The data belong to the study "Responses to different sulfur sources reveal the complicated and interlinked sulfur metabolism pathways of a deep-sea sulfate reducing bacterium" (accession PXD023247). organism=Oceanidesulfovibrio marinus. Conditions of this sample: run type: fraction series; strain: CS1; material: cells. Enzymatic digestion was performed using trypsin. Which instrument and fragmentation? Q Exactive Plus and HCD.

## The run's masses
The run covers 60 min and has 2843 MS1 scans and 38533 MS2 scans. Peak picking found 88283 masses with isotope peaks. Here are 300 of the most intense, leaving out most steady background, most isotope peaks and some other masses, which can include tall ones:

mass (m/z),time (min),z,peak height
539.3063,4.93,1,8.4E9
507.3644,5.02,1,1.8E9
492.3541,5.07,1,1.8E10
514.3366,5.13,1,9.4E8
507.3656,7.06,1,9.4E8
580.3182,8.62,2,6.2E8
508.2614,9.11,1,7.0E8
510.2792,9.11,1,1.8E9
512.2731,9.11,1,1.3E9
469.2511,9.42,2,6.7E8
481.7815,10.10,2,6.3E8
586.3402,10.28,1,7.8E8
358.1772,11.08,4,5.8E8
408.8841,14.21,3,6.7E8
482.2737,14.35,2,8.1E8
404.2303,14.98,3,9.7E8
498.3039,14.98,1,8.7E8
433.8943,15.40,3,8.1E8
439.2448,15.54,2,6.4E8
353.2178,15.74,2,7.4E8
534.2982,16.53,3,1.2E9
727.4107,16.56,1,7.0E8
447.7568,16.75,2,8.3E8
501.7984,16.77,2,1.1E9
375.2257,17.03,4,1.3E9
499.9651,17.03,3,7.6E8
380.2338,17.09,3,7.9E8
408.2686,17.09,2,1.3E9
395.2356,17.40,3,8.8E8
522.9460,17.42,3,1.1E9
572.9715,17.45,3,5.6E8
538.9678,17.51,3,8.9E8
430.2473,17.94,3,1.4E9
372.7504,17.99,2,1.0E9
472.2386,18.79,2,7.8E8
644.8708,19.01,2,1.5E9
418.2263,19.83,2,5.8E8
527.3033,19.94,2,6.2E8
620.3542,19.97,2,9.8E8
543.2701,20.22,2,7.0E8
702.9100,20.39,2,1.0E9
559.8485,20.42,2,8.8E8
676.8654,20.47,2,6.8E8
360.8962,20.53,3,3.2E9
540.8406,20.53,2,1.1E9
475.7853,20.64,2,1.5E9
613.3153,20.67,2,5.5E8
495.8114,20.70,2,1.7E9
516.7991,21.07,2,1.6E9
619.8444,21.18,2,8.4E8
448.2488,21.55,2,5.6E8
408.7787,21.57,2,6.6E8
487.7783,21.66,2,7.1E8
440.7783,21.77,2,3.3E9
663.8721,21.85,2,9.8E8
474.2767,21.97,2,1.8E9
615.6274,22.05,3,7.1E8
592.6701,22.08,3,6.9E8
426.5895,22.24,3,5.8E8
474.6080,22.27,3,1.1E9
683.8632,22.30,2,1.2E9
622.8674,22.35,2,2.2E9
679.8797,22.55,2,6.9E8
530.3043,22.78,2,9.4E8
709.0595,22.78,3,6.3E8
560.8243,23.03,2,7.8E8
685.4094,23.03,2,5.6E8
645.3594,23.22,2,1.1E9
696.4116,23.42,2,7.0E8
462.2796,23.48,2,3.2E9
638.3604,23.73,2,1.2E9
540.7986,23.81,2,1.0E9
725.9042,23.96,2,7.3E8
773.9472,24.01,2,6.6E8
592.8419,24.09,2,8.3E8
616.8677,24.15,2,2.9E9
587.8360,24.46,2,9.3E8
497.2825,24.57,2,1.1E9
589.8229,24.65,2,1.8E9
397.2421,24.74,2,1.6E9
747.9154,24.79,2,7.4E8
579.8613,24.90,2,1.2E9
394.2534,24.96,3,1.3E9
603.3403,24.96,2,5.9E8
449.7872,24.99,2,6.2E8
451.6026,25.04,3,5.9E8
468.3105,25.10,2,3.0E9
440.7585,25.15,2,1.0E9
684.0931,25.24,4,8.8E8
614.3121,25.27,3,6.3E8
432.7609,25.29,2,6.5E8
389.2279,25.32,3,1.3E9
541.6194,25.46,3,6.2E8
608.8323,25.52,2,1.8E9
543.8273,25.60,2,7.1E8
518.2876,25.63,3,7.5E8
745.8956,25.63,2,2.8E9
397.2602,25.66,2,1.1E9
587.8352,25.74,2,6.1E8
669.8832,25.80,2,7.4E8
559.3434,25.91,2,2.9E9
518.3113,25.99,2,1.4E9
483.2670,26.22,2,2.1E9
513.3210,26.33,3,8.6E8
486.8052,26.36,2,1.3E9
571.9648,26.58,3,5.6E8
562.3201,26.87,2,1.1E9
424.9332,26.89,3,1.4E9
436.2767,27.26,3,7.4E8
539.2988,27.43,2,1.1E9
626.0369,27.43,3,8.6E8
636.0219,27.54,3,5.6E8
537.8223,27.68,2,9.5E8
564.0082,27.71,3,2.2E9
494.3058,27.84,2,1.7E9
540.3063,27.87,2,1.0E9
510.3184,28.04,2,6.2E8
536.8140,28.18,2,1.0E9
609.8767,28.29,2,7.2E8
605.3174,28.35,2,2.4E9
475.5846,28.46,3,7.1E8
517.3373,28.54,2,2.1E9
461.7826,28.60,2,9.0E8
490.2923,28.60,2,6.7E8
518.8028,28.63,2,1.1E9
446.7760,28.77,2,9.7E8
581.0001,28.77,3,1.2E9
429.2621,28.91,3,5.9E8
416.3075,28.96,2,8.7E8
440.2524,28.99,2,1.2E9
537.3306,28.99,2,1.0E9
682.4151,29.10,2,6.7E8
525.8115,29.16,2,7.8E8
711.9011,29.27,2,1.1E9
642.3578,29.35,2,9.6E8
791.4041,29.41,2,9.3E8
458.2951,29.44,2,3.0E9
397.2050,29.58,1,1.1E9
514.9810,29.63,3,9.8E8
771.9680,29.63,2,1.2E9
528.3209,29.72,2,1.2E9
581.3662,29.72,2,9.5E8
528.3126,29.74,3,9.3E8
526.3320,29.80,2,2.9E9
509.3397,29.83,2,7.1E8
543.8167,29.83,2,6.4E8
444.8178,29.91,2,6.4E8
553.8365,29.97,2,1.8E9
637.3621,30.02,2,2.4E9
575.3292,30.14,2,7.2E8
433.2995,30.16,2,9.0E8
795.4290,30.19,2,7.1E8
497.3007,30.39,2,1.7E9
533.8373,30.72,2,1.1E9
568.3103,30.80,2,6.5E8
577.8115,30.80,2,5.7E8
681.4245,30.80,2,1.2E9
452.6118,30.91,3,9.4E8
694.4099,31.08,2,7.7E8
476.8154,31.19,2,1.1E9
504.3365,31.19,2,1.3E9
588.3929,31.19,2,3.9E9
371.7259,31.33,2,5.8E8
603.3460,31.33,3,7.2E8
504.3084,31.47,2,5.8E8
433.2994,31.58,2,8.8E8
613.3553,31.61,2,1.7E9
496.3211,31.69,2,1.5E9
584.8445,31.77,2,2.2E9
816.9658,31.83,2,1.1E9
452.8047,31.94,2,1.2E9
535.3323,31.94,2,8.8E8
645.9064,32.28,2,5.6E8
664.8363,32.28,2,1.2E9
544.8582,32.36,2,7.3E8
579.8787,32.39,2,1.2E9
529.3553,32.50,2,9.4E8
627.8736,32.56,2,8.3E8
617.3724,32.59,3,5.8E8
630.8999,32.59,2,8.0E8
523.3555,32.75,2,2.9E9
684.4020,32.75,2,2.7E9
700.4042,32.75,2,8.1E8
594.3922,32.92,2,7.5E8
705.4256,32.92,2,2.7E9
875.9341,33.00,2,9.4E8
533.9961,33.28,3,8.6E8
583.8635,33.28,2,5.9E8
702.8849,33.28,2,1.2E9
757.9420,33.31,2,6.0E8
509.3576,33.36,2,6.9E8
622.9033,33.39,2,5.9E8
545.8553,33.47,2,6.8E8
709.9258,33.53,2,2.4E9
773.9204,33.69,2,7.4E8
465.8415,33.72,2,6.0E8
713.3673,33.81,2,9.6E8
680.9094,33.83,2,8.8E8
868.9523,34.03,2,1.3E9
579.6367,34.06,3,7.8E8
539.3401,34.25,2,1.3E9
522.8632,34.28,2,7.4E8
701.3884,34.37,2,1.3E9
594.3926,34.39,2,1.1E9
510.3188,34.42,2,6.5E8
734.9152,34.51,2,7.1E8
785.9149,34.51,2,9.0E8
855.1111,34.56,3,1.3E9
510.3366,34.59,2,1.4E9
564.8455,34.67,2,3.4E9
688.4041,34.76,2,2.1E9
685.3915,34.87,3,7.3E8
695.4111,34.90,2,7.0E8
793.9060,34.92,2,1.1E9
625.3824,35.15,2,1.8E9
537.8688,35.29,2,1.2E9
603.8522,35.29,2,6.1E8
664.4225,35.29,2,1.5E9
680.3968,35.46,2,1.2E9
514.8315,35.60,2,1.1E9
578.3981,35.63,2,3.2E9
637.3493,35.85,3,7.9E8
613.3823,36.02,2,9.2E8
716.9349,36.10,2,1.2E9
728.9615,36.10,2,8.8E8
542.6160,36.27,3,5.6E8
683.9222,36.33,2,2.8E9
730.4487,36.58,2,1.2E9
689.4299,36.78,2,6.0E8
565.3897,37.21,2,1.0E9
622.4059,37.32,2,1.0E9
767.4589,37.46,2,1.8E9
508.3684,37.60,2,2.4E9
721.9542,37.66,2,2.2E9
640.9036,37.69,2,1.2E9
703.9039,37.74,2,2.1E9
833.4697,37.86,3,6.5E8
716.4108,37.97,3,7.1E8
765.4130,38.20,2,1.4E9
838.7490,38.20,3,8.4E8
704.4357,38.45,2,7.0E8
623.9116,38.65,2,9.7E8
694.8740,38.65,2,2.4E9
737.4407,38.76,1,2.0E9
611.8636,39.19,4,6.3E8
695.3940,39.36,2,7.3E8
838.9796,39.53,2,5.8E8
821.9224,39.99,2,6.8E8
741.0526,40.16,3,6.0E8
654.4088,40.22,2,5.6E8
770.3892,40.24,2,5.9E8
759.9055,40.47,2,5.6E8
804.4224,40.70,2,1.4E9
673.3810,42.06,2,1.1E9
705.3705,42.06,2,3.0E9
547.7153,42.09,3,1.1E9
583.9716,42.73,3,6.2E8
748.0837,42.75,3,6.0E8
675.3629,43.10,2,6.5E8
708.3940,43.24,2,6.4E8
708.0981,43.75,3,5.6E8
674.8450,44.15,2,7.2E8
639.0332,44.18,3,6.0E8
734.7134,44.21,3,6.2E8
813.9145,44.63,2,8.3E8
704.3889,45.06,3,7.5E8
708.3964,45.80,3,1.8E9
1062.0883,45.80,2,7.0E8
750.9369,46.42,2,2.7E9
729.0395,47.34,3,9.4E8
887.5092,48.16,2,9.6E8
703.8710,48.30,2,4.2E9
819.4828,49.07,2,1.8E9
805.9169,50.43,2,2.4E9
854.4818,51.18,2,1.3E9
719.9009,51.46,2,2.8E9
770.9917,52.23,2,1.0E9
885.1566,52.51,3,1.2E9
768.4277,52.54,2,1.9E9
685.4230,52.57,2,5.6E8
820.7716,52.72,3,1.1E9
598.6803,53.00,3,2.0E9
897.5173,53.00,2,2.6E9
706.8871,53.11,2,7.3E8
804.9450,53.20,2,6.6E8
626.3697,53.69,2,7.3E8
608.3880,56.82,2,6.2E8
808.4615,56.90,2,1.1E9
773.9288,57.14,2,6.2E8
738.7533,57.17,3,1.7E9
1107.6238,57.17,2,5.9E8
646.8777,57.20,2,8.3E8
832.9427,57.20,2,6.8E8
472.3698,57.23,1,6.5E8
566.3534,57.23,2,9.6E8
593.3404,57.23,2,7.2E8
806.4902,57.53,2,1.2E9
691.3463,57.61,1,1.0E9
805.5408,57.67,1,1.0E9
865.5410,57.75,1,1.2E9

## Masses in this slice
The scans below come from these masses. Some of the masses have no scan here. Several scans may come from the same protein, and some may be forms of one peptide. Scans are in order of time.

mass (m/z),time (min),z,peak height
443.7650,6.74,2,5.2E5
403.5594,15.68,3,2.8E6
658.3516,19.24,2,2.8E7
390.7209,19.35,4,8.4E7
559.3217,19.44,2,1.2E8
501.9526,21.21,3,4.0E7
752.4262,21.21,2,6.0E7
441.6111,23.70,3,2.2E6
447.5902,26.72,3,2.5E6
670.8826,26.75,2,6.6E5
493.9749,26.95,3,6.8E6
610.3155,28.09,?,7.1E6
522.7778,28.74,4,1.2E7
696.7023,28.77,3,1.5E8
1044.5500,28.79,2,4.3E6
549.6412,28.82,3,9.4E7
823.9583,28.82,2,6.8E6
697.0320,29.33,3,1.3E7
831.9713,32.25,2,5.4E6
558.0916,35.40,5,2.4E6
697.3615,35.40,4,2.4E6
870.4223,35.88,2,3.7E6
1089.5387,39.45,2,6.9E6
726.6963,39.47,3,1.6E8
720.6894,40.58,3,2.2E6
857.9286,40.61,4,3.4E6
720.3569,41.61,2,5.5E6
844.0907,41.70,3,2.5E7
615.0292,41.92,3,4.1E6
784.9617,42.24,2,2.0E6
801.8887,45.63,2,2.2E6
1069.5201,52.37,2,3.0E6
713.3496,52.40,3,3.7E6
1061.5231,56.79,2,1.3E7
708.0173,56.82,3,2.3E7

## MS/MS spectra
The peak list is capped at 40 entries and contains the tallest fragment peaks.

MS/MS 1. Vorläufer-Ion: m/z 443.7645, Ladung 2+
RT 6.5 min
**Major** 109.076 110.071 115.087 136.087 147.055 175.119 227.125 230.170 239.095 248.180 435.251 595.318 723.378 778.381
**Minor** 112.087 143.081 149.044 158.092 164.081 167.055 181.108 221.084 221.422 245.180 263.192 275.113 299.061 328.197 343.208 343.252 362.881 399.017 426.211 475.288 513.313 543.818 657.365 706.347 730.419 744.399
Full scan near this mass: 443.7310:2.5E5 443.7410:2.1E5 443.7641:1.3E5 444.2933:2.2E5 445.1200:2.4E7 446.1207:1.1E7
Peak labels:
- 175.119: y1
- 730.419: y7
- 158.092: y1-NH3
- 328.197: y6-H2O++
- 435.251: precursor-NH3++
- 112.087: imm R-NH3
Leading candidate: RGSNVVVR
Estimated probability: 0.55
Protein: 4Fe-4S dicluster domain-containing protein (E8L03_10985, A0ABX6NFS2), if the peptide is right

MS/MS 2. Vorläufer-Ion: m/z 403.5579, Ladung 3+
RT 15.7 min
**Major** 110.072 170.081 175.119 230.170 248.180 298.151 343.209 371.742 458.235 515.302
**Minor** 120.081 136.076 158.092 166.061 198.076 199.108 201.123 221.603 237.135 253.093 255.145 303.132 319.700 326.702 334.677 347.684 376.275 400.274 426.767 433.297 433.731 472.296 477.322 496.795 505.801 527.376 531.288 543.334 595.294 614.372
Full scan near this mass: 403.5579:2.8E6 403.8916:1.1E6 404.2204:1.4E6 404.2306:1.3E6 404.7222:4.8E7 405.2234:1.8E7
Peak labels:
- 175.119: y1
- 343.209: y3
- 458.235: y4
- 595.294: y5
- 298.151: y5++
- 347.684: y6++
- 400.274: b2
- 515.302: b3
- 614.372: b4
- 433.731: b6++
- 158.092: y1-NH3
- 255.145: y2-NH3
- 237.135: int. VH
- 253.093: int. HD
- 110.072: imm H
- 230.170: cleaved tag
Leading candidate: [+229.1629]-GLDVHDAPR
Estimated probability: 0.99
Protein: 4Fe-4S dicluster domain-containing protein (E8L03_10985, A0ABX6NFS2)

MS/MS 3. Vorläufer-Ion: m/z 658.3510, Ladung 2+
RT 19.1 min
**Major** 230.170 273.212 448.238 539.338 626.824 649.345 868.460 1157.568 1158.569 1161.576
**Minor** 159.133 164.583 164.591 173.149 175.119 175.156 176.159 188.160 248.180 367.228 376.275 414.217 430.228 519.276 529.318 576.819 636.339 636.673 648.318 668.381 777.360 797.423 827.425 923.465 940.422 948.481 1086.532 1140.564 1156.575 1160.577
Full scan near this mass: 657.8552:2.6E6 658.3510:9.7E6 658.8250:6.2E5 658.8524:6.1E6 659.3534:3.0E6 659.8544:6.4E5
Peak labels:
- 175.119: y1
- 948.481: y8
- 367.228: b1
- 827.425: b5
- 414.217: b5++
- 649.345: precursor-NH3++
- 230.170: cleaved tag
Leading candidate: [+229.1629]-HMTEVLAER isolated at M+1
Estimated probability: 0.25
Protein: 4Fe-4S dicluster domain-containing protein (E8L03_10985, A0ABX6NFS2), if the peptide is right

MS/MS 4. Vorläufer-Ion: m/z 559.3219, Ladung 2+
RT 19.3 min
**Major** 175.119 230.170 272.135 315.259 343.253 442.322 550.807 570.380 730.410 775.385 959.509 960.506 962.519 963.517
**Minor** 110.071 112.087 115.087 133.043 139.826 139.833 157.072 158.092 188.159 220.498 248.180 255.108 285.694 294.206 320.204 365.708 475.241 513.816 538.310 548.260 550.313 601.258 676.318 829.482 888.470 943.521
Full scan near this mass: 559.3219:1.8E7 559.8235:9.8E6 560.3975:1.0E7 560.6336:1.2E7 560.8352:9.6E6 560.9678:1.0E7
Peak labels:
- 175.119: y1
- 548.260: y4
- 676.318: y5
- 775.385: y6
- 343.253: b1
- 442.322: b2
- 570.380: b3
- 730.410: b4
- 829.482: b5
- 943.521: b6
- 158.092: y1-NH3
- 272.135: y2-NH3
- 315.259: a1
- 550.313: precursor-H2O++
- 550.807: precursor-NH3++
- 112.087: imm R-NH3
- 133.043: imm C(cam)
- 230.170: cleaved tag
Leading candidate: [+229.1629]-LVQC[+57.0215]VNR
Estimated probability: 0.99
Protein: Chemotaxis protein CheA (DQK91_07225, A0A6P1ZIY3)

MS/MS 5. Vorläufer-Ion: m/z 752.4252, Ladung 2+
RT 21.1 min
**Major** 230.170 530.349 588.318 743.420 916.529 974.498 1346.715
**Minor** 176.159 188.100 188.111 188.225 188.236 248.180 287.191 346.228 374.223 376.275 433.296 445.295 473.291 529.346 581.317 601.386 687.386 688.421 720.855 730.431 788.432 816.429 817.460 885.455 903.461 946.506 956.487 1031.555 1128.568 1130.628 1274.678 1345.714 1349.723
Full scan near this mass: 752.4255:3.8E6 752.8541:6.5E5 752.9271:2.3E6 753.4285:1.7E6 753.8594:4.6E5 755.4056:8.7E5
Peak labels:
- 376.275: y1
- 433.296: y2
- 530.349: y3
- 601.386: y4
- 688.421: y5
- 817.460: y6
- 916.529: y7
- 1031.555: y8
- 1130.628: y9
- 287.191: b1
- 374.223: b2
- 473.291: b3
- 588.318: b4
- 687.386: b5
- 816.429: b6
- 903.461: b7
- 974.498: b8
- 1128.568: b10
- 885.455: b7-H2O
- 956.487: b8-H2O
- 346.228: a2
- 445.295: a3
- 788.432: a6
- 946.506: a8
- 743.420: precursor-H2O++
- 230.170: cleaved tag
Leading candidate: [+229.1629]-GSVDVESAPGK[+229.1629]
Estimated probability: 0.99
Protein: Chemotaxis protein CheA (DQK91_07225, A0A6P1ZIY3)

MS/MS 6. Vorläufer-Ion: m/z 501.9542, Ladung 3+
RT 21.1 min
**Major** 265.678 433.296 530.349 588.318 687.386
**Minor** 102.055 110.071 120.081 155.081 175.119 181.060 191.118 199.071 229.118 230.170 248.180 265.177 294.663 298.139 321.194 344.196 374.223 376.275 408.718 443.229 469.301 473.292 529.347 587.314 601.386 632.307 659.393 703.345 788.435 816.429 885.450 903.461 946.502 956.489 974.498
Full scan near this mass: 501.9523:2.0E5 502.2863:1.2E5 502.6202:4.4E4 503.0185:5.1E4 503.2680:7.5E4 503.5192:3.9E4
Same neutral mass as scan 5, at another charge and at about the same time. Recurring here: that scan's b5, b6, b7, b8, y1, y2, y3 and y4.
Peak labels:
- 376.275: y1
- 433.296: y2
- 530.349: y3
- 265.678: y3++
- 601.386: y4
- 374.223: b2
- 473.292: b3
- 588.318: b4
- 687.386: b5
- 816.429: b6
- 903.461: b7
- 974.498: b8
- 885.450: b7-H2O
- 956.489: b8-H2O
- 659.393: a5
- 788.435: a6
- 946.502: a8
- 155.081: int. PG
- 229.118: int. VE
- 102.055: imm E
- 230.170: cleaved tag
Leading candidate: [+229.1629]-GSVDVESAPGK[+229.1629]
Estimated probability: 0.99
Protein: Chemotaxis protein CheA (DQK91_07225, A0A6P1ZIY3)

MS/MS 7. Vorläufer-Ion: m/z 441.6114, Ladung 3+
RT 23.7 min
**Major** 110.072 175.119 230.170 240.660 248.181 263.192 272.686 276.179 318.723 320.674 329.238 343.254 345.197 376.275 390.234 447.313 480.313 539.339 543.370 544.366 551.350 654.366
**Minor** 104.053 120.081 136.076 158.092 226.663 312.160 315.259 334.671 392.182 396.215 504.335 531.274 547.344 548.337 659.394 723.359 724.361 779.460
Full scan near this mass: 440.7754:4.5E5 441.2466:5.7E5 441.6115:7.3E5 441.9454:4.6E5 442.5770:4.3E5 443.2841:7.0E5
Peak labels:
- 376.275: y1
- 447.313: y2
- 544.366: y3
- 272.686: y3++
- 659.394: y4
- 343.254: b1
- 480.313: b2
- 240.660: b2++
- 551.350: b3
- 276.179: b3++
- 779.460: b5
- 390.234: b5++
- 315.259: a1
- 110.072: imm H
- 230.170: cleaved tag
Leading candidate: [+229.1629]-IHAIDPAK[+229.1629]
Estimated probability: 0.99
Protein: 4Fe-4S dicluster domain-containing protein (E8L03_10985, A0ABX6NFS2)

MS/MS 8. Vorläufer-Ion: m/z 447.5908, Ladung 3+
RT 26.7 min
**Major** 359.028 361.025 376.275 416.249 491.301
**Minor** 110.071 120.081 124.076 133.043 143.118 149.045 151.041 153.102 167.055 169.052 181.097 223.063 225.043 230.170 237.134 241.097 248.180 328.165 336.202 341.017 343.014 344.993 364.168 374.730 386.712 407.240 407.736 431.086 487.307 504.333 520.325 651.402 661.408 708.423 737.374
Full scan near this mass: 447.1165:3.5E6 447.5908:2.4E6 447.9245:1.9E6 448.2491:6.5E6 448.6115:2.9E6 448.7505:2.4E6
Peak labels:
- 376.275: y1
- 491.301: y2
- 661.408: y4
- 237.134: b2
- 336.202: b3
- 407.240: b4
- 520.325: b5
- 737.374: b7
- 110.071: imm H
- 133.043: imm C(cam)
- 230.170: cleaved tag
Leading candidate: VHVALC[+57.0215]GLDK[+229.1629]
Estimated probability: 0.99
Protein: 4Fe-4S dicluster domain-containing protein (E8L03_10985, A0ABX6NFS2)

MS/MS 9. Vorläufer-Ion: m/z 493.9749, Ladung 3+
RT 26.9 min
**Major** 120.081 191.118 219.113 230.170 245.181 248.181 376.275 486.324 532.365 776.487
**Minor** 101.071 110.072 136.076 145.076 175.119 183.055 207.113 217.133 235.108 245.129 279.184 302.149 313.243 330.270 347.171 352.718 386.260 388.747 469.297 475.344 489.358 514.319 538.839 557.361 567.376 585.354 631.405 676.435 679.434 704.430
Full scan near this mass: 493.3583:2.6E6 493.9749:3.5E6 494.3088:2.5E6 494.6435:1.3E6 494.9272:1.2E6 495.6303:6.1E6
Peak labels:
- 376.275: y1
- 475.344: y2
- 532.365: y3
- 679.434: y4
- 776.487: y5
- 388.747: y5++
- 567.376: y6++
- 631.405: y7++
- 219.113: b2
- 347.171: b3
- 704.430: b4
- 352.718: b4++
- 191.118: a2
- 676.435: a4
- 217.133: int. PF-CO
- 245.129: int. PF
- 302.149: int. PFG
- 486.324: int. QK[+229.1629]
- 557.361: int. AQK[+229.1629]
- 101.071: imm Q
- 120.081: imm F
- 230.170: cleaved tag
Leading candidate: FAQK[+229.1629]PFGVK[+229.1629]
Estimated probability: 0.99
Protein: 4Fe-4S dicluster domain-containing protein (E8L03_10985, A0ABX6NFS2)

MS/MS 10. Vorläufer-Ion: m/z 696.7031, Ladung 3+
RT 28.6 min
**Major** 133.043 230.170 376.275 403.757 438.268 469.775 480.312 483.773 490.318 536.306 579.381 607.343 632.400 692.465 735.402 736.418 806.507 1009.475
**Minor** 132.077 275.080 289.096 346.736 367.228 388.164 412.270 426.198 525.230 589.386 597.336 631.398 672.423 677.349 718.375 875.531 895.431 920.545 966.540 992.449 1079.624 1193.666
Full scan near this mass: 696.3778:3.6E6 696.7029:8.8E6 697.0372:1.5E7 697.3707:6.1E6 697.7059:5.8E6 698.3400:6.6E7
Peak labels:
- 376.275: y1
- 536.306: y2
- 607.343: y3
- 735.402: y4
- 895.431: y5
- 1009.475: y6
- 367.228: b1
- 480.312: b2
- 579.381: b3
- 692.465: b4
- 346.736: b4++
- 806.507: b5
- 403.757: b5++
- 966.540: b6
- 483.773: b6++
- 1079.624: b7
- 1193.666: b8
- 597.336: b8++
- 677.349: b9++
- 718.375: y4-NH3
- 992.449: y6-NH3
- 275.080: int. NC[+57.0215]
- 289.096: int. C[+57.0215]Q
- 388.164: int. LNC[+57.0215]
- 133.043: imm C(cam)
- 230.170: cleaved tag
Leading candidate: [+229.1629]-HLVLNC[+57.0215]INC[+57.0215]QAC[+57.0215]K[+229.1629]
Estimated probability: 0.99
Protein: 4Fe-4S dicluster domain-containing protein (E8L03_10985, A0ABX6NFS2)

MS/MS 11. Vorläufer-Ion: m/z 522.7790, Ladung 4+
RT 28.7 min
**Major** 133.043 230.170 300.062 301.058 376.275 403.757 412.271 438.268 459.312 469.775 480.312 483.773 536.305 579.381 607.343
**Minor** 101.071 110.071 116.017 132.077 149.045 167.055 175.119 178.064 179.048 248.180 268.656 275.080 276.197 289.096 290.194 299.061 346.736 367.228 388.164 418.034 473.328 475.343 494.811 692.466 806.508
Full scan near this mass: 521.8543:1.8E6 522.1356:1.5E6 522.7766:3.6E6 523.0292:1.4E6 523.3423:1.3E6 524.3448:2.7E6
The same neutral mass as scan 10, at another charge and at about the same time. Shared peaks include that scan's b4, b4++, b5, b5++, b6++, y1, y2 and y3.
Peak labels:
- 376.275: y1
- 536.305: y2
- 268.656: y2++
- 607.343: y3
- 367.228: b1
- 480.312: b2
- 579.381: b3
- 290.194: b3++
- 692.466: b4
- 346.736: b4++
- 806.508: b5
- 403.757: b5++
- 483.773: b6++
- 275.080: int. NC[+57.0215]
- 289.096: int. C[+57.0215]Q
- 388.164: int. LNC[+57.0215]
- 101.071: imm Q
- 110.071: imm H
- 133.043: imm C(cam)
- 230.170: cleaved tag
Leading candidate: [+229.1629]-HLVLNC[+57.0215]INC[+57.0215]QAC[+57.0215]K[+229.1629]
Estimated probability: 0.99
Protein: 4Fe-4S dicluster domain-containing protein (E8L03_10985, A0ABX6NFS2)

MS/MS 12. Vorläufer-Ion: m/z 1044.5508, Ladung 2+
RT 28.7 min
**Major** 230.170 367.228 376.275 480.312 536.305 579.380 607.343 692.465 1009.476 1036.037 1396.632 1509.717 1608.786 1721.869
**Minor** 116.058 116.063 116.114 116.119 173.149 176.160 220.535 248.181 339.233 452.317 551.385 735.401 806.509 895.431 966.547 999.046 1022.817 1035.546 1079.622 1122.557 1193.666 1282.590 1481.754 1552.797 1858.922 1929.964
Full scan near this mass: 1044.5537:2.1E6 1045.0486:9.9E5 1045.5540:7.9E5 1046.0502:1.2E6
The same neutral mass as scan 11, in a different charge state and at about the same time. The peaks in common include that scan's b1, b2, b3, b4, b5, y1, y2 and y3.
Peak labels:
- 376.275: y1
- 536.305: y2
- 607.343: y3
- 735.401: y4
- 895.431: y5
- 1009.476: y6
- 1122.557: y7
- 1282.590: y8
- 1396.632: y9
- 1509.717: y10
- 1608.786: y11
- 1721.869: y12
- 367.228: b1
- 480.312: b2
- 579.380: b3
- 692.465: b4
- 806.509: b5
- 966.547: b6
- 1079.622: b7
- 1193.666: b8
- 1481.754: b10
- 1552.797: b11
- 339.233: a1
- 452.317: a2
- 551.385: a3
- 1035.546: precursor-H2O++
- 1036.037: precursor-NH3++
- 230.170: cleaved tag
Leading candidate: [+229.1629]-HLVLNC[+57.0215]INC[+57.0215]QAC[+57.0215]K[+229.1629]
Estimated probability: 0.99
Protein: 4Fe-4S dicluster domain-containing protein (E8L03_10985, A0ABX6NFS2)

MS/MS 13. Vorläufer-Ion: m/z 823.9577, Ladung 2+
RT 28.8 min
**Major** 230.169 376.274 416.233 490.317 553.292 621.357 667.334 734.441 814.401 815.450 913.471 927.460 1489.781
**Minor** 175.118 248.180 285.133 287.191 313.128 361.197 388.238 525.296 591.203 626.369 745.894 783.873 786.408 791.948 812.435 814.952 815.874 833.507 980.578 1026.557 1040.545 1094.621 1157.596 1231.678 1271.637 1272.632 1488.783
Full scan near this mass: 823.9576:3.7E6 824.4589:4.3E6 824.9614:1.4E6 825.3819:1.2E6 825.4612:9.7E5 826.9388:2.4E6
Peak labels:
- 376.274: y1
- 490.317: y2
- 621.357: y3
- 734.441: y4
- 833.507: y5
- 980.578: y6
- 1094.621: y7
- 1231.678: y8
- 287.191: b1
- 416.233: b2
- 553.292: b3
- 667.334: b4
- 814.401: b5
- 913.471: b6
- 1026.557: b7
- 1157.596: b8
- 1271.637: b9
- 388.238: a2
- 525.296: a3
- 786.408: a5
- 814.952: precursor-H2O++
- 815.450: precursor-NH3++
- 230.169: cleaved tag
- 1272.632: b9 M+1
Leading candidate: [+229.1629]-GEHNFVIMNK[+229.1629]
Estimated probability: 0.99
Protein: HIT domain-containing protein (DQK91_06270, A0A6P1ZLS6)

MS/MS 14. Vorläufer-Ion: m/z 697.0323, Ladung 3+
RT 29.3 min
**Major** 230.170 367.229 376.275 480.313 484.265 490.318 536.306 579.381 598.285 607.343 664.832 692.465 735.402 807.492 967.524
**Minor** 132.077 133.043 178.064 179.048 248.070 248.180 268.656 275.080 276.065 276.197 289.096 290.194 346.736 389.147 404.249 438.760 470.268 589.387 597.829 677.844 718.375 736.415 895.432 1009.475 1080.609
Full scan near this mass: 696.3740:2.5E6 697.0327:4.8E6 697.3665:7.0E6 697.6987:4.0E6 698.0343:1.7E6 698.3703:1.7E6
Compared with scan 10, this peptide measures about 0.99 Da heavier. The peaks in common include that scan's b4, b4++, y1, y2, y3, y4, y5 and y6. Shifted by that mass, divided by the ion's charge: scan 10's b5 to 807.492, b5++ to 404.249, b6 to 967.524, b6++ to 484.265, b7 to 1080.609.
Peak labels:
- 376.275: y1
- 536.306: y2
- 268.656: y2++
- 607.343: y3
- 735.402: y4
- 895.432: y5
- 1009.475: y6
- 367.229: b1
- 480.313: b2
- 579.381: b3
- 290.194: b3++
- 692.465: b4
- 346.736: b4++
- 807.492: b5
- 404.249: b5++
- 967.524: b6
- 484.265: b6++
- 1080.609: b7
- 597.829: b8++
- 677.844: b9++
- 718.375: y4-NH3
- 248.070: int. N[+0.9840]C[+57.0215]-CO
- 275.080: int. NC[+57.0215]
- 276.065: int. N[+0.9840]C[+57.0215]
- 289.096: int. C[+57.0215]Q
- 389.147: int. LN[+0.9840]C[+57.0215]
- 133.043: imm C(cam)
- 230.170: cleaved tag
Leading candidate: [+229.1629]-HLVLN[+0.9840]C[+57.0215]INC[+57.0215]QAC[+57.0215]K[+229.1629]
Estimated probability: 0.99
Protein: 4Fe-4S dicluster domain-containing protein (E8L03_10985, A0ABX6NFS2)

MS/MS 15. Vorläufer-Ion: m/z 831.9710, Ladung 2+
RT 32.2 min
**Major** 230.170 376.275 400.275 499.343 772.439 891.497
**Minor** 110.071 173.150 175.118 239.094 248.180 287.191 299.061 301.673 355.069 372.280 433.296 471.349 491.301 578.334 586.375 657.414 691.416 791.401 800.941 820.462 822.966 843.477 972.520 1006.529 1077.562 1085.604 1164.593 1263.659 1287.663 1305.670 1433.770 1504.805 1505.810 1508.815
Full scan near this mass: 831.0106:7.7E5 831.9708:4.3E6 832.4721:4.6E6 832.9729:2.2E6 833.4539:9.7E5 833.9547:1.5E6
Peak labels:
- 376.275: y1
- 491.301: y2
- 578.334: y3
- 691.416: y4
- 820.462: y5
- 891.497: y6
- 1006.529: y7
- 1077.562: y8
- 1164.593: y9
- 1263.659: y10
- 287.191: b1
- 400.275: b2
- 499.343: b3
- 586.375: b4
- 657.414: b5
- 772.439: b6
- 843.477: b7
- 972.520: b8
- 1085.604: b9
- 1287.663: b11
- 372.280: a2
- 471.349: a3
- 822.966: precursor-H2O++
- 230.170: cleaved tag
Leading candidate: [+229.1629]-GIVSADAELSDK[+229.1629]
Estimated probability: 0.99
Protein: Chemotaxis protein CheA (DQK91_07225, A0A6P1ZIY3)

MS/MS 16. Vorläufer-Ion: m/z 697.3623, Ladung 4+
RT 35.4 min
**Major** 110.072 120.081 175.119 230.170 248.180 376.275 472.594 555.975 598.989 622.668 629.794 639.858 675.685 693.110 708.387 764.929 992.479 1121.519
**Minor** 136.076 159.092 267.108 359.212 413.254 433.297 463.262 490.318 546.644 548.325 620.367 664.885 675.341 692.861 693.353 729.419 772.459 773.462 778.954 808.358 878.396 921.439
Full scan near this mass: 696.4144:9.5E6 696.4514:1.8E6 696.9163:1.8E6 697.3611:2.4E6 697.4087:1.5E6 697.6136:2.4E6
Peak labels:
- 175.119: y1
- 808.358: y6
- 921.439: y7
- 992.479: y8
- 1121.519: y9
- 629.794: y10++
- 639.858: b7++
- 708.387: b8++
- 472.594: b8+++
- 764.929: b9++
- 555.975: b10+++
- 598.989: b11+++
- 622.668: b12+++
- 692.861: precursor-H2O++++
- 693.110: precursor-NH3++++
- 267.108: int. HE
- 110.072: imm H
- 120.081: imm F
- 136.076: imm Y
- 230.170: cleaved tag
Leading candidate: [+229.1629]-NIGEYK[+229.1629]DHIHEALDNEFQR
Estimated probability: 0.90
Protein: 4Fe-4S dicluster domain-containing protein (E8L03_10985, A0ABX6NFS2)

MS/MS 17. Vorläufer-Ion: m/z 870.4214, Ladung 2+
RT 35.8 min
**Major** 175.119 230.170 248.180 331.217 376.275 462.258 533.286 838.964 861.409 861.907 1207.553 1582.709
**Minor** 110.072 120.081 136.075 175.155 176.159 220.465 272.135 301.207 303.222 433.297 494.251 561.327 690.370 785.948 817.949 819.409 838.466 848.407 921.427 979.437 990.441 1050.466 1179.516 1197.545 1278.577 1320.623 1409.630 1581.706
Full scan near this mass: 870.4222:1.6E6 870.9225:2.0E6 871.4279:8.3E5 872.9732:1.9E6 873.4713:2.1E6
Peak labels:
- 175.119: y1
- 533.286: y4
- 921.427: y7
- 1050.466: y8
- 1179.516: y9
- 1278.577: y10
- 1409.630: y11
- 331.217: b1
- 462.258: b2
- 561.327: b3
- 690.370: b4
- 819.409: b5
- 979.437: b6
- 1207.553: b8
- 272.135: y2-NH3
- 303.222: a1
- 861.409: precursor-H2O++
- 861.907: precursor-NH3++
- 230.170: cleaved tag
Leading candidate: [+229.1629]-TMVEEC[+57.0215]VELMNR
Estimated probability: 0.99
Protein: Chemotaxis protein CheA (DQK91_07225, A0A6P1ZIY3)

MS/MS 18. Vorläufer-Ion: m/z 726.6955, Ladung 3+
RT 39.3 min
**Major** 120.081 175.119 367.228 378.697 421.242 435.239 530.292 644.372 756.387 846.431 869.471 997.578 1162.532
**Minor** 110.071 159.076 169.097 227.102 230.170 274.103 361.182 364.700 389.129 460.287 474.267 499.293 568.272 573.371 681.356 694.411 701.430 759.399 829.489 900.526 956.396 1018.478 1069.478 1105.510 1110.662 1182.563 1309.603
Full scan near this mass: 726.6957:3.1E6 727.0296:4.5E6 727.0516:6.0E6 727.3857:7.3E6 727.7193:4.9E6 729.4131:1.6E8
Peak labels:
- 175.119: y1
- 361.182: y3
- 474.267: y4
- 644.372: y6
- 759.399: y7
- 846.431: y8
- 1018.478: y10
- 1105.510: y11
- 1162.532: y12
- 1309.603: y13
- 367.228: b1
- 530.292: b2
- 756.387: b4
- 378.697: b4++
- 869.471: b5
- 435.239: b5++
- 227.102: int. PE
- 110.071: imm H
- 120.081: imm F
- 230.170: cleaved tag
Leading candidate: [+229.1629]-HYPEIFGSGDSDGLLADR
Estimated probability: 0.99
Protein: 4Fe-4S dicluster domain-containing protein (E8L03_10985, A0ABX6NFS2)

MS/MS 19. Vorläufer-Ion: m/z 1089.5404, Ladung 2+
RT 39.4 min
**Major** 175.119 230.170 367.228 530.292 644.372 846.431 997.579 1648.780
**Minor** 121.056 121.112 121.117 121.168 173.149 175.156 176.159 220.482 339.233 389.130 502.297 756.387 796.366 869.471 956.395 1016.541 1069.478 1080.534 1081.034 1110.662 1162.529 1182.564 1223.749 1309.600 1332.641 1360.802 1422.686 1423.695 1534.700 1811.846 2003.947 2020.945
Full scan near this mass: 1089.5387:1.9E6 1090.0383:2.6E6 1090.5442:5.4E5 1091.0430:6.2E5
The same neutral mass as scan 18, in a different charge state and at about the same time. Recurring here: that scan's b2, b4, b5, y1, y6, y8, y12 and y13.
Peak labels:
- 175.119: y1
- 644.372: y6
- 846.431: y8
- 1162.529: y12
- 1309.600: y13
- 1422.686: y14
- 1648.780: y16
- 1811.846: y17
- 367.228: b1
- 530.292: b2
- 756.387: b4
- 869.471: b5
- 1016.541: b6
- 1332.641: b10
- 1534.700: b12
- 796.366: b13++
- 2003.947: b17
- 339.233: a1
- 502.297: a2
- 1080.534: precursor-H2O++
- 230.170: cleaved tag
- 1081.034: precursor-H2O++ M+1
- 1423.695: y14 M+1
Leading candidate: [+229.1629]-HYPEIFGSGDSDGLLADR
Estimated probability: 0.99
Protein: 4Fe-4S dicluster domain-containing protein (E8L03_10985, A0ABX6NFS2)

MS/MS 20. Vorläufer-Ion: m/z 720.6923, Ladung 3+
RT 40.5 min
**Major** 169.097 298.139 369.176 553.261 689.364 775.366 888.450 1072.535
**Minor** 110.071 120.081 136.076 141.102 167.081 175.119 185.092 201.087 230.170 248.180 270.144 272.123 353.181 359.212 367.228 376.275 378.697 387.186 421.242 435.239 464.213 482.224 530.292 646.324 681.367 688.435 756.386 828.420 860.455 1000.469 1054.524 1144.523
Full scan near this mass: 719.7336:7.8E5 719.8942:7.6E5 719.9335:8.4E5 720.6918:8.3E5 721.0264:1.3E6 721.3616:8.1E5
Peak labels:
- 175.119: y1
- 828.420: y8
- 1000.469: y10
- 1144.523: y12
- 367.228: b1
- 530.292: b2
- 756.386: b4
- 378.697: b4++
- 435.239: b5++
- 110.071: imm H
- 120.081: imm F
- 136.076: imm Y
- 230.170: cleaved tag
Leading candidate: [+229.1629]-HYPEIFGSGDS[-18.0106]DGLLADR
Estimated probability: 0.15
Competing matches: [+229.1629]-HYPEIFGSGDSDGLLAD[-18.0106]R, probability 0.10; [+229.1629]-HYPEIFGSGDSD[-18.0106]GLLADR, probability 0.10
These differ only in where the modification sits.
Protein: 4Fe-4S dicluster domain-containing protein (E8L03_10985, A0ABX6NFS2), if the peptide is right

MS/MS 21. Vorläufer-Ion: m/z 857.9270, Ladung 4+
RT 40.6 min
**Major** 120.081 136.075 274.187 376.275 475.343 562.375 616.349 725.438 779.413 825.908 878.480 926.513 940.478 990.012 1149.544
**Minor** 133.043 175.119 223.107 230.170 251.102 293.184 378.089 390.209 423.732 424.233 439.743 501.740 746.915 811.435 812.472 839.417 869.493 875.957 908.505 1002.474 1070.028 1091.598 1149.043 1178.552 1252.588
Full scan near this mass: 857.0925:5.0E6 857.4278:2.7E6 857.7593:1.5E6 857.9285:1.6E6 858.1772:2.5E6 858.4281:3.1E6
Peak labels:
- 376.275: y1
- 475.343: y2
- 562.375: y3
- 725.438: y4
- 812.472: y5
- 869.493: y6
- 926.513: y7
- 616.349: b4
- 779.413: b5
- 878.480: b6
- 746.915: b9++
- 811.435: b10++
- 875.957: b11++
- 940.478: b12++
- 990.012: b13++
- 1070.028: b14++
- 1178.552: b16++
- 908.505: y7-H2O
- 223.107: int. SY-CO
- 251.102: int. SY
- 378.089: int. C[+57.0215]C[+57.0215]G
- 1002.474: int. PC[+57.0215]K[+229.1629]EEE
- 120.081: imm F
- 133.043: imm C(cam)
- 136.075: imm Y
- 230.170: cleaved tag
Leading candidate: [+229.1629]-SGLEYVPC[+57.0215]K[+229.1629]EEEVC[+57.0215]C[+57.0215]GFGGSYSVK[+229.1629]
Estimated probability: 0.99
Protein: 4Fe-4S dicluster domain-containing protein (E8L03_10985, A0ABX6NFS2)

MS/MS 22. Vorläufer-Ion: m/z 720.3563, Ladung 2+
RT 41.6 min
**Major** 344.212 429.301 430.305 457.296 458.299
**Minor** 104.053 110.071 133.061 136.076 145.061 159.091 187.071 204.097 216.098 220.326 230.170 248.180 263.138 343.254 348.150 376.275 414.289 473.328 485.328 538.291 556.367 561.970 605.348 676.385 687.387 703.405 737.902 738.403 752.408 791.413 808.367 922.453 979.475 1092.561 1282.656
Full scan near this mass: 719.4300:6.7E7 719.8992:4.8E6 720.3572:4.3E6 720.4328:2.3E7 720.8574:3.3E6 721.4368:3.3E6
Peak labels:
- 133.061: y1
- 204.097: y2
- 348.150: y4
- 605.348: b3
- 676.385: b4
- 791.413: b5
- 922.453: b6
- 979.475: b7
- 1092.561: b8
- 187.071: y2-NH3
- 458.299: b2-H2O
- 216.098: int. SGA
- 104.053: imm M
- 230.170: cleaved tag
Leading candidate: [+229.1629]-FVEADMGISGAN
Estimated probability: 0.99
Protein: 4Fe-4S dicluster domain-containing protein (E8L03_10985, A0ABX6NFS2)

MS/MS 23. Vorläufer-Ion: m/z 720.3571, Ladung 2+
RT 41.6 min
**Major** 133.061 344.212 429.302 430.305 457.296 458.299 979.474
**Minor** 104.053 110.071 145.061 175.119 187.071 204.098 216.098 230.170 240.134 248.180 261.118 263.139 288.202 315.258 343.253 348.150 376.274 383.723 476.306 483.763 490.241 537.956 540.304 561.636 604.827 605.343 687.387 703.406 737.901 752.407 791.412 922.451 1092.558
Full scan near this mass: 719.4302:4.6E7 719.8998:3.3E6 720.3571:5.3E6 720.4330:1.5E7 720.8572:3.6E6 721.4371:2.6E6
The same precursor as scan 22 and at about the same time. Shared peaks include scan 22's b3, b5, b6, b7, b8, y1, y2 and y4.
Peak labels:
- 133.061: y1
- 204.098: y2
- 261.118: y3
- 348.150: y4
- 476.306: b2
- 605.343: b3
- 791.412: b5
- 922.451: b6
- 979.474: b7
- 1092.558: b8
- 187.071: y2-NH3
- 458.299: b2-H2O
- 216.098: int. SGA
- 104.053: imm M
- 230.170: cleaved tag
Leading candidate: [+229.1629]-FVEADMGISGAN
Estimated probability: 0.99
Protein: 4Fe-4S dicluster domain-containing protein (E8L03_10985, A0ABX6NFS2)

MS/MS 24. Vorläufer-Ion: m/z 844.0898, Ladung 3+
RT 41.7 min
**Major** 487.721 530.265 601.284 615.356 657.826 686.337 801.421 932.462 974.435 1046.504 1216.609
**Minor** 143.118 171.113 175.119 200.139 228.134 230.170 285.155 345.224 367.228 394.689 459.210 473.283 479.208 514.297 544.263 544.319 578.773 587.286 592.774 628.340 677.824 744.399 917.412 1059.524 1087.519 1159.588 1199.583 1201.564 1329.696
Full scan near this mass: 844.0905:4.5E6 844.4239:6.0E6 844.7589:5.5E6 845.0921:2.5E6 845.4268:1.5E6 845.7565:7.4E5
Peak labels:
- 175.119: y1
- 345.224: y3
- 473.283: y5
- 544.319: y6
- 615.356: y7
- 744.399: y8
- 801.421: y9
- 932.462: y10
- 1046.504: y11
- 1159.588: y12
- 1216.609: y13
- 1329.696: y14
- 367.228: b1
- 514.297: b2
- 628.340: b3
- 394.689: b4++
- 917.412: b5
- 459.210: b5++
- 974.435: b6
- 487.721: b6++
- 1087.519: b7
- 544.263: b7++
- 1201.564: b8
- 601.284: b8++
- 657.826: b9++
- 686.337: b10++
- 1199.583: y13-NH3
- 479.208: b6-NH3++
- 592.774: b8-NH3++
- 677.824: b10-NH3++
- 1059.524: a7
- 143.118: int. GI-CO
- 171.113: int. GI
- 200.139: int. IN-CO
- 228.134: int. IN
- 285.155: int. GIN
- 230.170: cleaved tag
Leading candidate: [+229.1629]-HFNC[+57.0215]EGINIGLNMGEAAGAGIR
Estimated probability: 0.99
Protein: HIT domain-containing protein (DQK91_06270, A0A6P1ZLS6)

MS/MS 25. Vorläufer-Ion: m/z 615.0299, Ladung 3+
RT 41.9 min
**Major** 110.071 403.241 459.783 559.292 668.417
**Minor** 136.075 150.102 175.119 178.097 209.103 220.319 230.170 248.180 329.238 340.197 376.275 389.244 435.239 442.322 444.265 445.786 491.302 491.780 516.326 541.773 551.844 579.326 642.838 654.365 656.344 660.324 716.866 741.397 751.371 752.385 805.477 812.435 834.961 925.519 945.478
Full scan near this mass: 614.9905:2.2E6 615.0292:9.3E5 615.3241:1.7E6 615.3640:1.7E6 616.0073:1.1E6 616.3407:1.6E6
Peak labels:
- 376.275: y1
- 491.302: y2
- 654.365: y3
- 741.397: y4
- 812.435: y5
- 925.519: y6
- 329.238: b1
- 442.322: b2
- 668.417: b4
- 805.477: b5
- 403.241: b5++
- 459.783: b6++
- 516.326: b7++
- 551.844: b8++
- 579.326: y8-H2O++
- 110.071: imm H
- 136.075: imm Y
- 230.170: cleaved tag
Leading candidate: [+229.1629]-VIPEHLLASYDK[+229.1629]
Estimated probability: 0.99
Protein: HIT domain-containing protein (DQK91_06270, A0A6P1ZLS6)

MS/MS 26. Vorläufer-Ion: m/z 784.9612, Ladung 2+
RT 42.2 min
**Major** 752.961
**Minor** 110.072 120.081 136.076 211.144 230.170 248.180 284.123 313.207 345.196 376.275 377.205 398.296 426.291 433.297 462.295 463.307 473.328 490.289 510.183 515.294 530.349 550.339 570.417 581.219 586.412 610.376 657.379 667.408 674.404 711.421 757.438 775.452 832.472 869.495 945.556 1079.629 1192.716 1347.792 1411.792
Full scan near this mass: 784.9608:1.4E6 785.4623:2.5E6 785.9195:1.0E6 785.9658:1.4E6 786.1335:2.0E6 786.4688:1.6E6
Peak labels:
- 376.275: y1
- 463.307: y2
- 610.376: y3
- 711.421: y4
- 869.495: y6
- 1079.629: y8
- 1192.716: y9
- 377.205: b1
- 490.289: b2
- 757.438: b5
- 426.291: b2-CH4SO
- 462.295: a2
- 752.961: precursor-CH4SO++
- 120.081: imm F
- 230.170: cleaved tag
Leading candidate: [+229.1629]-M[+15.9949]LPIGTTFSK[+229.1629]
Estimated probability: 0.99
Protein: Chemotaxis protein CheA (DQK91_07225, A0A6P1ZIY3)

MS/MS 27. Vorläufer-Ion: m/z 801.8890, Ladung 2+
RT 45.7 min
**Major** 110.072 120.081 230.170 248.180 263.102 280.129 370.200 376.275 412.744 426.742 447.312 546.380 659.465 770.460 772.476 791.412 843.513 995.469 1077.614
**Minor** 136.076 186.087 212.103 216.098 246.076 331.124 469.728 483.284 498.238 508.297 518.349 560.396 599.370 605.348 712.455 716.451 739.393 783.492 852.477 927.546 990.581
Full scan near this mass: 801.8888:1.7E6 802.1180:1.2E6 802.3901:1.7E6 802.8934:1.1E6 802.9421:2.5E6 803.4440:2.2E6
Peak labels:
- 280.129: y2
- 605.348: b3
- 791.412: b5
- 995.469: b7
- 263.102: y2-NH3
- 120.081: imm F
- 230.170: cleaved tag
Leading candidate: [+229.1629]-FVEADM[+15.9949]GISGANF
Estimated probability: 0.75
Protein: 4Fe-4S dicluster domain-containing protein (E8L03_10985, A0ABX6NFS2), if the peptide is right

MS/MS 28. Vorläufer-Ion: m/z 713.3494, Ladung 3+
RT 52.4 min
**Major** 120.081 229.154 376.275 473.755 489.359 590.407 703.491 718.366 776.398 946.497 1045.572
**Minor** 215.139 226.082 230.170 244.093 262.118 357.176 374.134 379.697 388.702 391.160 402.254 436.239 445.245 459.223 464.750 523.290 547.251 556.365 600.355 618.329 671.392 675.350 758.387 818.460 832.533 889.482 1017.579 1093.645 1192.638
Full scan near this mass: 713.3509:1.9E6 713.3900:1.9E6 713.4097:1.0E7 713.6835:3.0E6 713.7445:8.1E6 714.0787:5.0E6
Peak labels:
- 229.154: y2
- 556.365: b4
- 671.392: b5
- 818.460: b6
- 120.081: imm F
- 230.170: cleaved tag
Leading candidate: [+229.1629]-GVAVDFPM[+15.9949]QQTC[+57.0215]C[+57.0215]GLPL
Estimated probability: 0.70
Protein: 4Fe-4S dicluster domain-containing protein (E8L03_10985, A0ABX6NFS2), if the peptide is right

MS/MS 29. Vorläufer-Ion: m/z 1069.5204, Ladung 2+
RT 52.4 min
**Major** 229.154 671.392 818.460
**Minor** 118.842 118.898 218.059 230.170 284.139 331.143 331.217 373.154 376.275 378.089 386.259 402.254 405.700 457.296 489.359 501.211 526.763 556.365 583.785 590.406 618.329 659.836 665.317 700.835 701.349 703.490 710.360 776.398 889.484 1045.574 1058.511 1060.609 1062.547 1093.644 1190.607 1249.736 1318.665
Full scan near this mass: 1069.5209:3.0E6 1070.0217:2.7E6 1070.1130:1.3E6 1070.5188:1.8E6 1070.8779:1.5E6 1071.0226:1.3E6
Peak labels:
- 229.154: y2
- 386.259: b2
- 457.296: b3
- 556.365: b4
- 671.392: b5
- 818.460: b6
- 1062.547: b8
- 1190.607: b9
- 1318.665: b10
- 218.059: int. C[+57.0215]G
- 331.143: int. C[+57.0215]GL
- 373.154: int. PM[+15.9949]Q
- 378.089: int. C[+57.0215]C[+57.0215]G
- 501.211: int. PM[+15.9949]QQ
- 230.170: cleaved tag
Leading candidate: [+229.1629]-GVAVDFPM[+15.9949]QQTC[+57.0215]C[+57.0215]GLPL
Estimated probability: 0.95
Protein: 4Fe-4S dicluster domain-containing protein (E8L03_10985, A0ABX6NFS2)

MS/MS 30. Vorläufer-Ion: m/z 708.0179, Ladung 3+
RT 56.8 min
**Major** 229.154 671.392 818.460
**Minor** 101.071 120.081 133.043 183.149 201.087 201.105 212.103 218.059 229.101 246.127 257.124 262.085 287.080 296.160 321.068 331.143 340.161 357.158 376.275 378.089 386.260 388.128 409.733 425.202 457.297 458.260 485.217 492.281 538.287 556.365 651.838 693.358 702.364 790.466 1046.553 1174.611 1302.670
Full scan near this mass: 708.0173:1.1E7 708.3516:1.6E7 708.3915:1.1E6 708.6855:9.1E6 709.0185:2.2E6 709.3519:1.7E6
Against scan 29, the neutral mass is about 15.99 Da lighter. Recurring here: scan 29's b2, b3, b4, b5, b6 and y2. Moved by the same mass: that scan's b8 to 1046.553, b9 to 1174.611, b10 to 1302.670.
Peak labels:
- 229.154: y2
- 386.260: b2
- 457.297: b3
- 556.365: b4
- 671.392: b5
- 818.460: b6
- 1046.553: b8
- 1174.611: b9
- 1302.670: b10
- 790.466: a6
- 201.105: int. PM-CO
- 218.059: int. C[+57.0215]G
- 229.101: int. PM
- 257.124: int. QQ
- 262.085: int. TC[+57.0215]
- 321.068: int. C[+57.0215]C[+57.0215]
- 331.143: int. C[+57.0215]GL
- 357.158: int. PMQ
- 378.089: int. C[+57.0215]C[+57.0215]G
- 485.217: int. PMQQ
- 101.071: imm Q
- 120.081: imm F
- 133.043: imm C(cam)
Leading candidate: [+229.1629]-GVAVDFPMQQTC[+57.0215]C[+57.0215]GLPL
Estimated probability: 0.99
Protein: 4Fe-4S dicluster domain-containing protein (E8L03_10985, A0ABX6NFS2)

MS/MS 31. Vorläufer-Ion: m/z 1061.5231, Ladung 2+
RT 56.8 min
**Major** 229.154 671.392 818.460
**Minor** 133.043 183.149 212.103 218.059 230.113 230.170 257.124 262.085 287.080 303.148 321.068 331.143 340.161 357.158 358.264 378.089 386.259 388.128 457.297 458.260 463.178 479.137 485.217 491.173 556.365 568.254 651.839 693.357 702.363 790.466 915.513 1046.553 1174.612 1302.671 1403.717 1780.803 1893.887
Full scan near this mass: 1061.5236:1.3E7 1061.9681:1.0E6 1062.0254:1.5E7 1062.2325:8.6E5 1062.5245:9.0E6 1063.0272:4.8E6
Same neutral mass as scan 30, in a different charge state and at about the same time. Recurring here: that scan's b3, b4, b5, b6, b8, b9, b10 and y2.
Peak labels:
- 229.154: y2
- 386.259: b2
- 457.297: b3
- 556.365: b4
- 671.392: b5
- 818.460: b6
- 915.513: b7
- 1046.553: b8
- 1174.612: b9
- 1302.671: b10
- 1403.717: b11
- 1780.803: b14
- 1893.887: b15
- 358.264: a2
- 790.466: a6
- 212.103: int. QT-H2O
- 218.059: int. C[+57.0215]G
- 230.113: int. QT
- 257.124: int. QQ
- 262.085: int. TC[+57.0215]
- 321.068: int. C[+57.0215]C[+57.0215]
- 331.143: int. C[+57.0215]GL
- 357.158: int. PMQ
- 378.089: int. C[+57.0215]C[+57.0215]G
- 479.137: int. TC[+57.0215]C[+57.0215]G
- 485.217: int. PMQQ
- 491.173: int. C[+57.0215]C[+57.0215]GL
- 133.043: imm C(cam)
- 230.170: cleaved tag
Leading candidate: [+229.1629]-GVAVDFPMQQTC[+57.0215]C[+57.0215]GLPL
Estimated probability: 0.99
Protein: 4Fe-4S dicluster domain-containing protein (E8L03_10985, A0ABX6NFS2)

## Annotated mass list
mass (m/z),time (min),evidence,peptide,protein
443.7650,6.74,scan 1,RGSNVVVR (uncertain),"4Fe-4S dicluster domain-containing protein (A0ABX6NFS2), if the peptide is right"
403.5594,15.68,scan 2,[+229.1629]-GLDVHDAPR,4Fe-4S dicluster domain-containing protein (A0ABX6NFS2)
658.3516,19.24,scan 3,[+229.1629]-HMTEVLAER isolated at M+1 (only a guess),"4Fe-4S dicluster domain-containing protein (A0ABX6NFS2), if the peptide is right"
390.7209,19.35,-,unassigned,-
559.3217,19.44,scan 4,[+229.1629]-LVQC[+57.0215]VNR,Chemotaxis protein CheA (A0A6P1ZIY3)
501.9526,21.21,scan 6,[+229.1629]-GSVDVESAPGK[+229.1629],Chemotaxis protein CheA (A0A6P1ZIY3)
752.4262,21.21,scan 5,[+229.1629]-GSVDVESAPGK[+229.1629],Chemotaxis protein CheA (A0A6P1ZIY3)
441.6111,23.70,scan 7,[+229.1629]-IHAIDPAK[+229.1629],4Fe-4S dicluster domain-containing protein (A0ABX6NFS2)
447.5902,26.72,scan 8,VHVALC[+57.0215]GLDK[+229.1629],4Fe-4S dicluster domain-containing protein (A0ABX6NFS2)
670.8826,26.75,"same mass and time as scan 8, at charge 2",VHVALC[+57.0215]GLDK[+229.1629],4Fe-4S dicluster domain-containing protein (A0ABX6NFS2)
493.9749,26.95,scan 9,FAQK[+229.1629]PFGVK[+229.1629],4Fe-4S dicluster domain-containing protein (A0ABX6NFS2)
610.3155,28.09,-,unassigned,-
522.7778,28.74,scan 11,[+229.1629]-HLVLNC[+57.0215]INC[+57.0215]QAC[+57.0215]K[+229.1629],4Fe-4S dicluster domain-containing protein (A0ABX6NFS2)
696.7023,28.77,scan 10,[+229.1629]-HLVLNC[+57.0215]INC[+57.0215]QAC[+57.0215]K[+229.1629],4Fe-4S dicluster domain-containing protein (A0ABX6NFS2)
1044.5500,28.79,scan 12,[+229.1629]-HLVLNC[+57.0215]INC[+57.0215]QAC[+57.0215]K[+229.1629],4Fe-4S dicluster domain-containing protein (A0ABX6NFS2)
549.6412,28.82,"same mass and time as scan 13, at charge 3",[+229.1629]-GEHNFVIMNK[+229.1629],HIT domain-containing protein (A0A6P1ZLS6)
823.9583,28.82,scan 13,[+229.1629]-GEHNFVIMNK[+229.1629],HIT domain-containing protein (A0A6P1ZLS6)
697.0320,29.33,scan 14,[+229.1629]-HLVLN[+0.9840]C[+57.0215]INC[+57.0215]QAC[+57.0215]K[+229.1629],4Fe-4S dicluster domain-containing protein (A0ABX6NFS2)
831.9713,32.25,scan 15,[+229.1629]-GIVSADAELSDK[+229.1629],Chemotaxis protein CheA (A0A6P1ZIY3)
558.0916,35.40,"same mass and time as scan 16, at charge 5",[+229.1629]-NIGEYK[+229.1629]DHIHEALDNEFQR,4Fe-4S dicluster domain-containing protein (A0ABX6NFS2)
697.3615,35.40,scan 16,[+229.1629]-NIGEYK[+229.1629]DHIHEALDNEFQR,4Fe-4S dicluster domain-containing protein (A0ABX6NFS2)
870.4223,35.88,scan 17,[+229.1629]-TMVEEC[+57.0215]VELMNR,Chemotaxis protein CheA (A0A6P1ZIY3)
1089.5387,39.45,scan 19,[+229.1629]-HYPEIFGSGDSDGLLADR,4Fe-4S dicluster domain-containing protein (A0ABX6NFS2)
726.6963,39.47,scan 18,[+229.1629]-HYPEIFGSGDSDGLLADR,4Fe-4S dicluster domain-containing protein (A0ABX6NFS2)
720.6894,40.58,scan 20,[+229.1629]-HYPEIFGSGDS[-18.0106]DGLLADR (only a guess),"4Fe-4S dicluster domain-containing protein (A0ABX6NFS2), if the peptide is right"
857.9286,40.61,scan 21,[+229.1629]-SGLEYVPC[+57.0215]K[+229.1629]EEEVC[+57.0215]C[+57.0215]GFGGSYSVK[+229.1629],4Fe-4S dicluster domain-containing protein (A0ABX6NFS2)
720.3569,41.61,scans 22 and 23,[+229.1629]-FVEADMGISGAN,4Fe-4S dicluster domain-containing protein (A0ABX6NFS2)
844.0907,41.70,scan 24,[+229.1629]-HFNC[+57.0215]EGINIGLNMGEAAGAGIR,HIT domain-containing protein (A0A6P1ZLS6)
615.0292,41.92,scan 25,[+229.1629]-VIPEHLLASYDK[+229.1629],HIT domain-containing protein (A0A6P1ZLS6)
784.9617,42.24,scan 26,[+229.1629]-M[+15.9949]LPIGTTFSK[+229.1629],Chemotaxis protein CheA (A0A6P1ZIY3)
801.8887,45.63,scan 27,[+229.1629]-FVEADM[+15.9949]GISGANF (uncertain),"4Fe-4S dicluster domain-containing protein (A0ABX6NFS2), if the peptide is right"
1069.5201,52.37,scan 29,[+229.1629]-GVAVDFPM[+15.9949]QQTC[+57.0215]C[+57.0215]GLPL,4Fe-4S dicluster domain-containing protein (A0ABX6NFS2)
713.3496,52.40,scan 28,[+229.1629]-GVAVDFPM[+15.9949]QQTC[+57.0215]C[+57.0215]GLPL (uncertain),"4Fe-4S dicluster domain-containing protein (A0ABX6NFS2), if the peptide is right"
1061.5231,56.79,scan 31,[+229.1629]-GVAVDFPMQQTC[+57.0215]C[+57.0215]GLPL,4Fe-4S dicluster domain-containing protein (A0ABX6NFS2)
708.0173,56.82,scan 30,[+229.1629]-GVAVDFPMQQTC[+57.0215]C[+57.0215]GLPL,4Fe-4S dicluster domain-containing protein (A0ABX6NFS2)

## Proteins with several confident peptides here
- Scans 2, 7, 8, 9, 10, 11, 12, 14, 16, 18, 19, 21, 22, 23, 29, 30 and 31: 10 peptides of 4Fe-4S dicluster domain-containing protein (E8L03_10985, A0ABX6NFS2). These scans cover residues 6-24, 195-206, 233-242, 358-370, 422-430, 509-525, 542-549, 566-583, 624-632 and 638-661 of its 722 residues. Scans 1, 3, 20, 27 and 28 may belong here too.
- Scans 4, 5, 6, 15, 17 and 26: 5 peptides of Chemotaxis protein CheA (DQK91_07225, A0A6P1ZIY3). These scans cover residues 382-391, 494-505, 544-554, 586-597 and 712-718 of its 720 residues.
- Scans 13, 24 and 25: 3 peptides of HIT domain-containing protein (DQK91_06270, A0A6P1ZLS6). These scans cover residues 41-50, 94-115 and 141-152 of its 163 residues.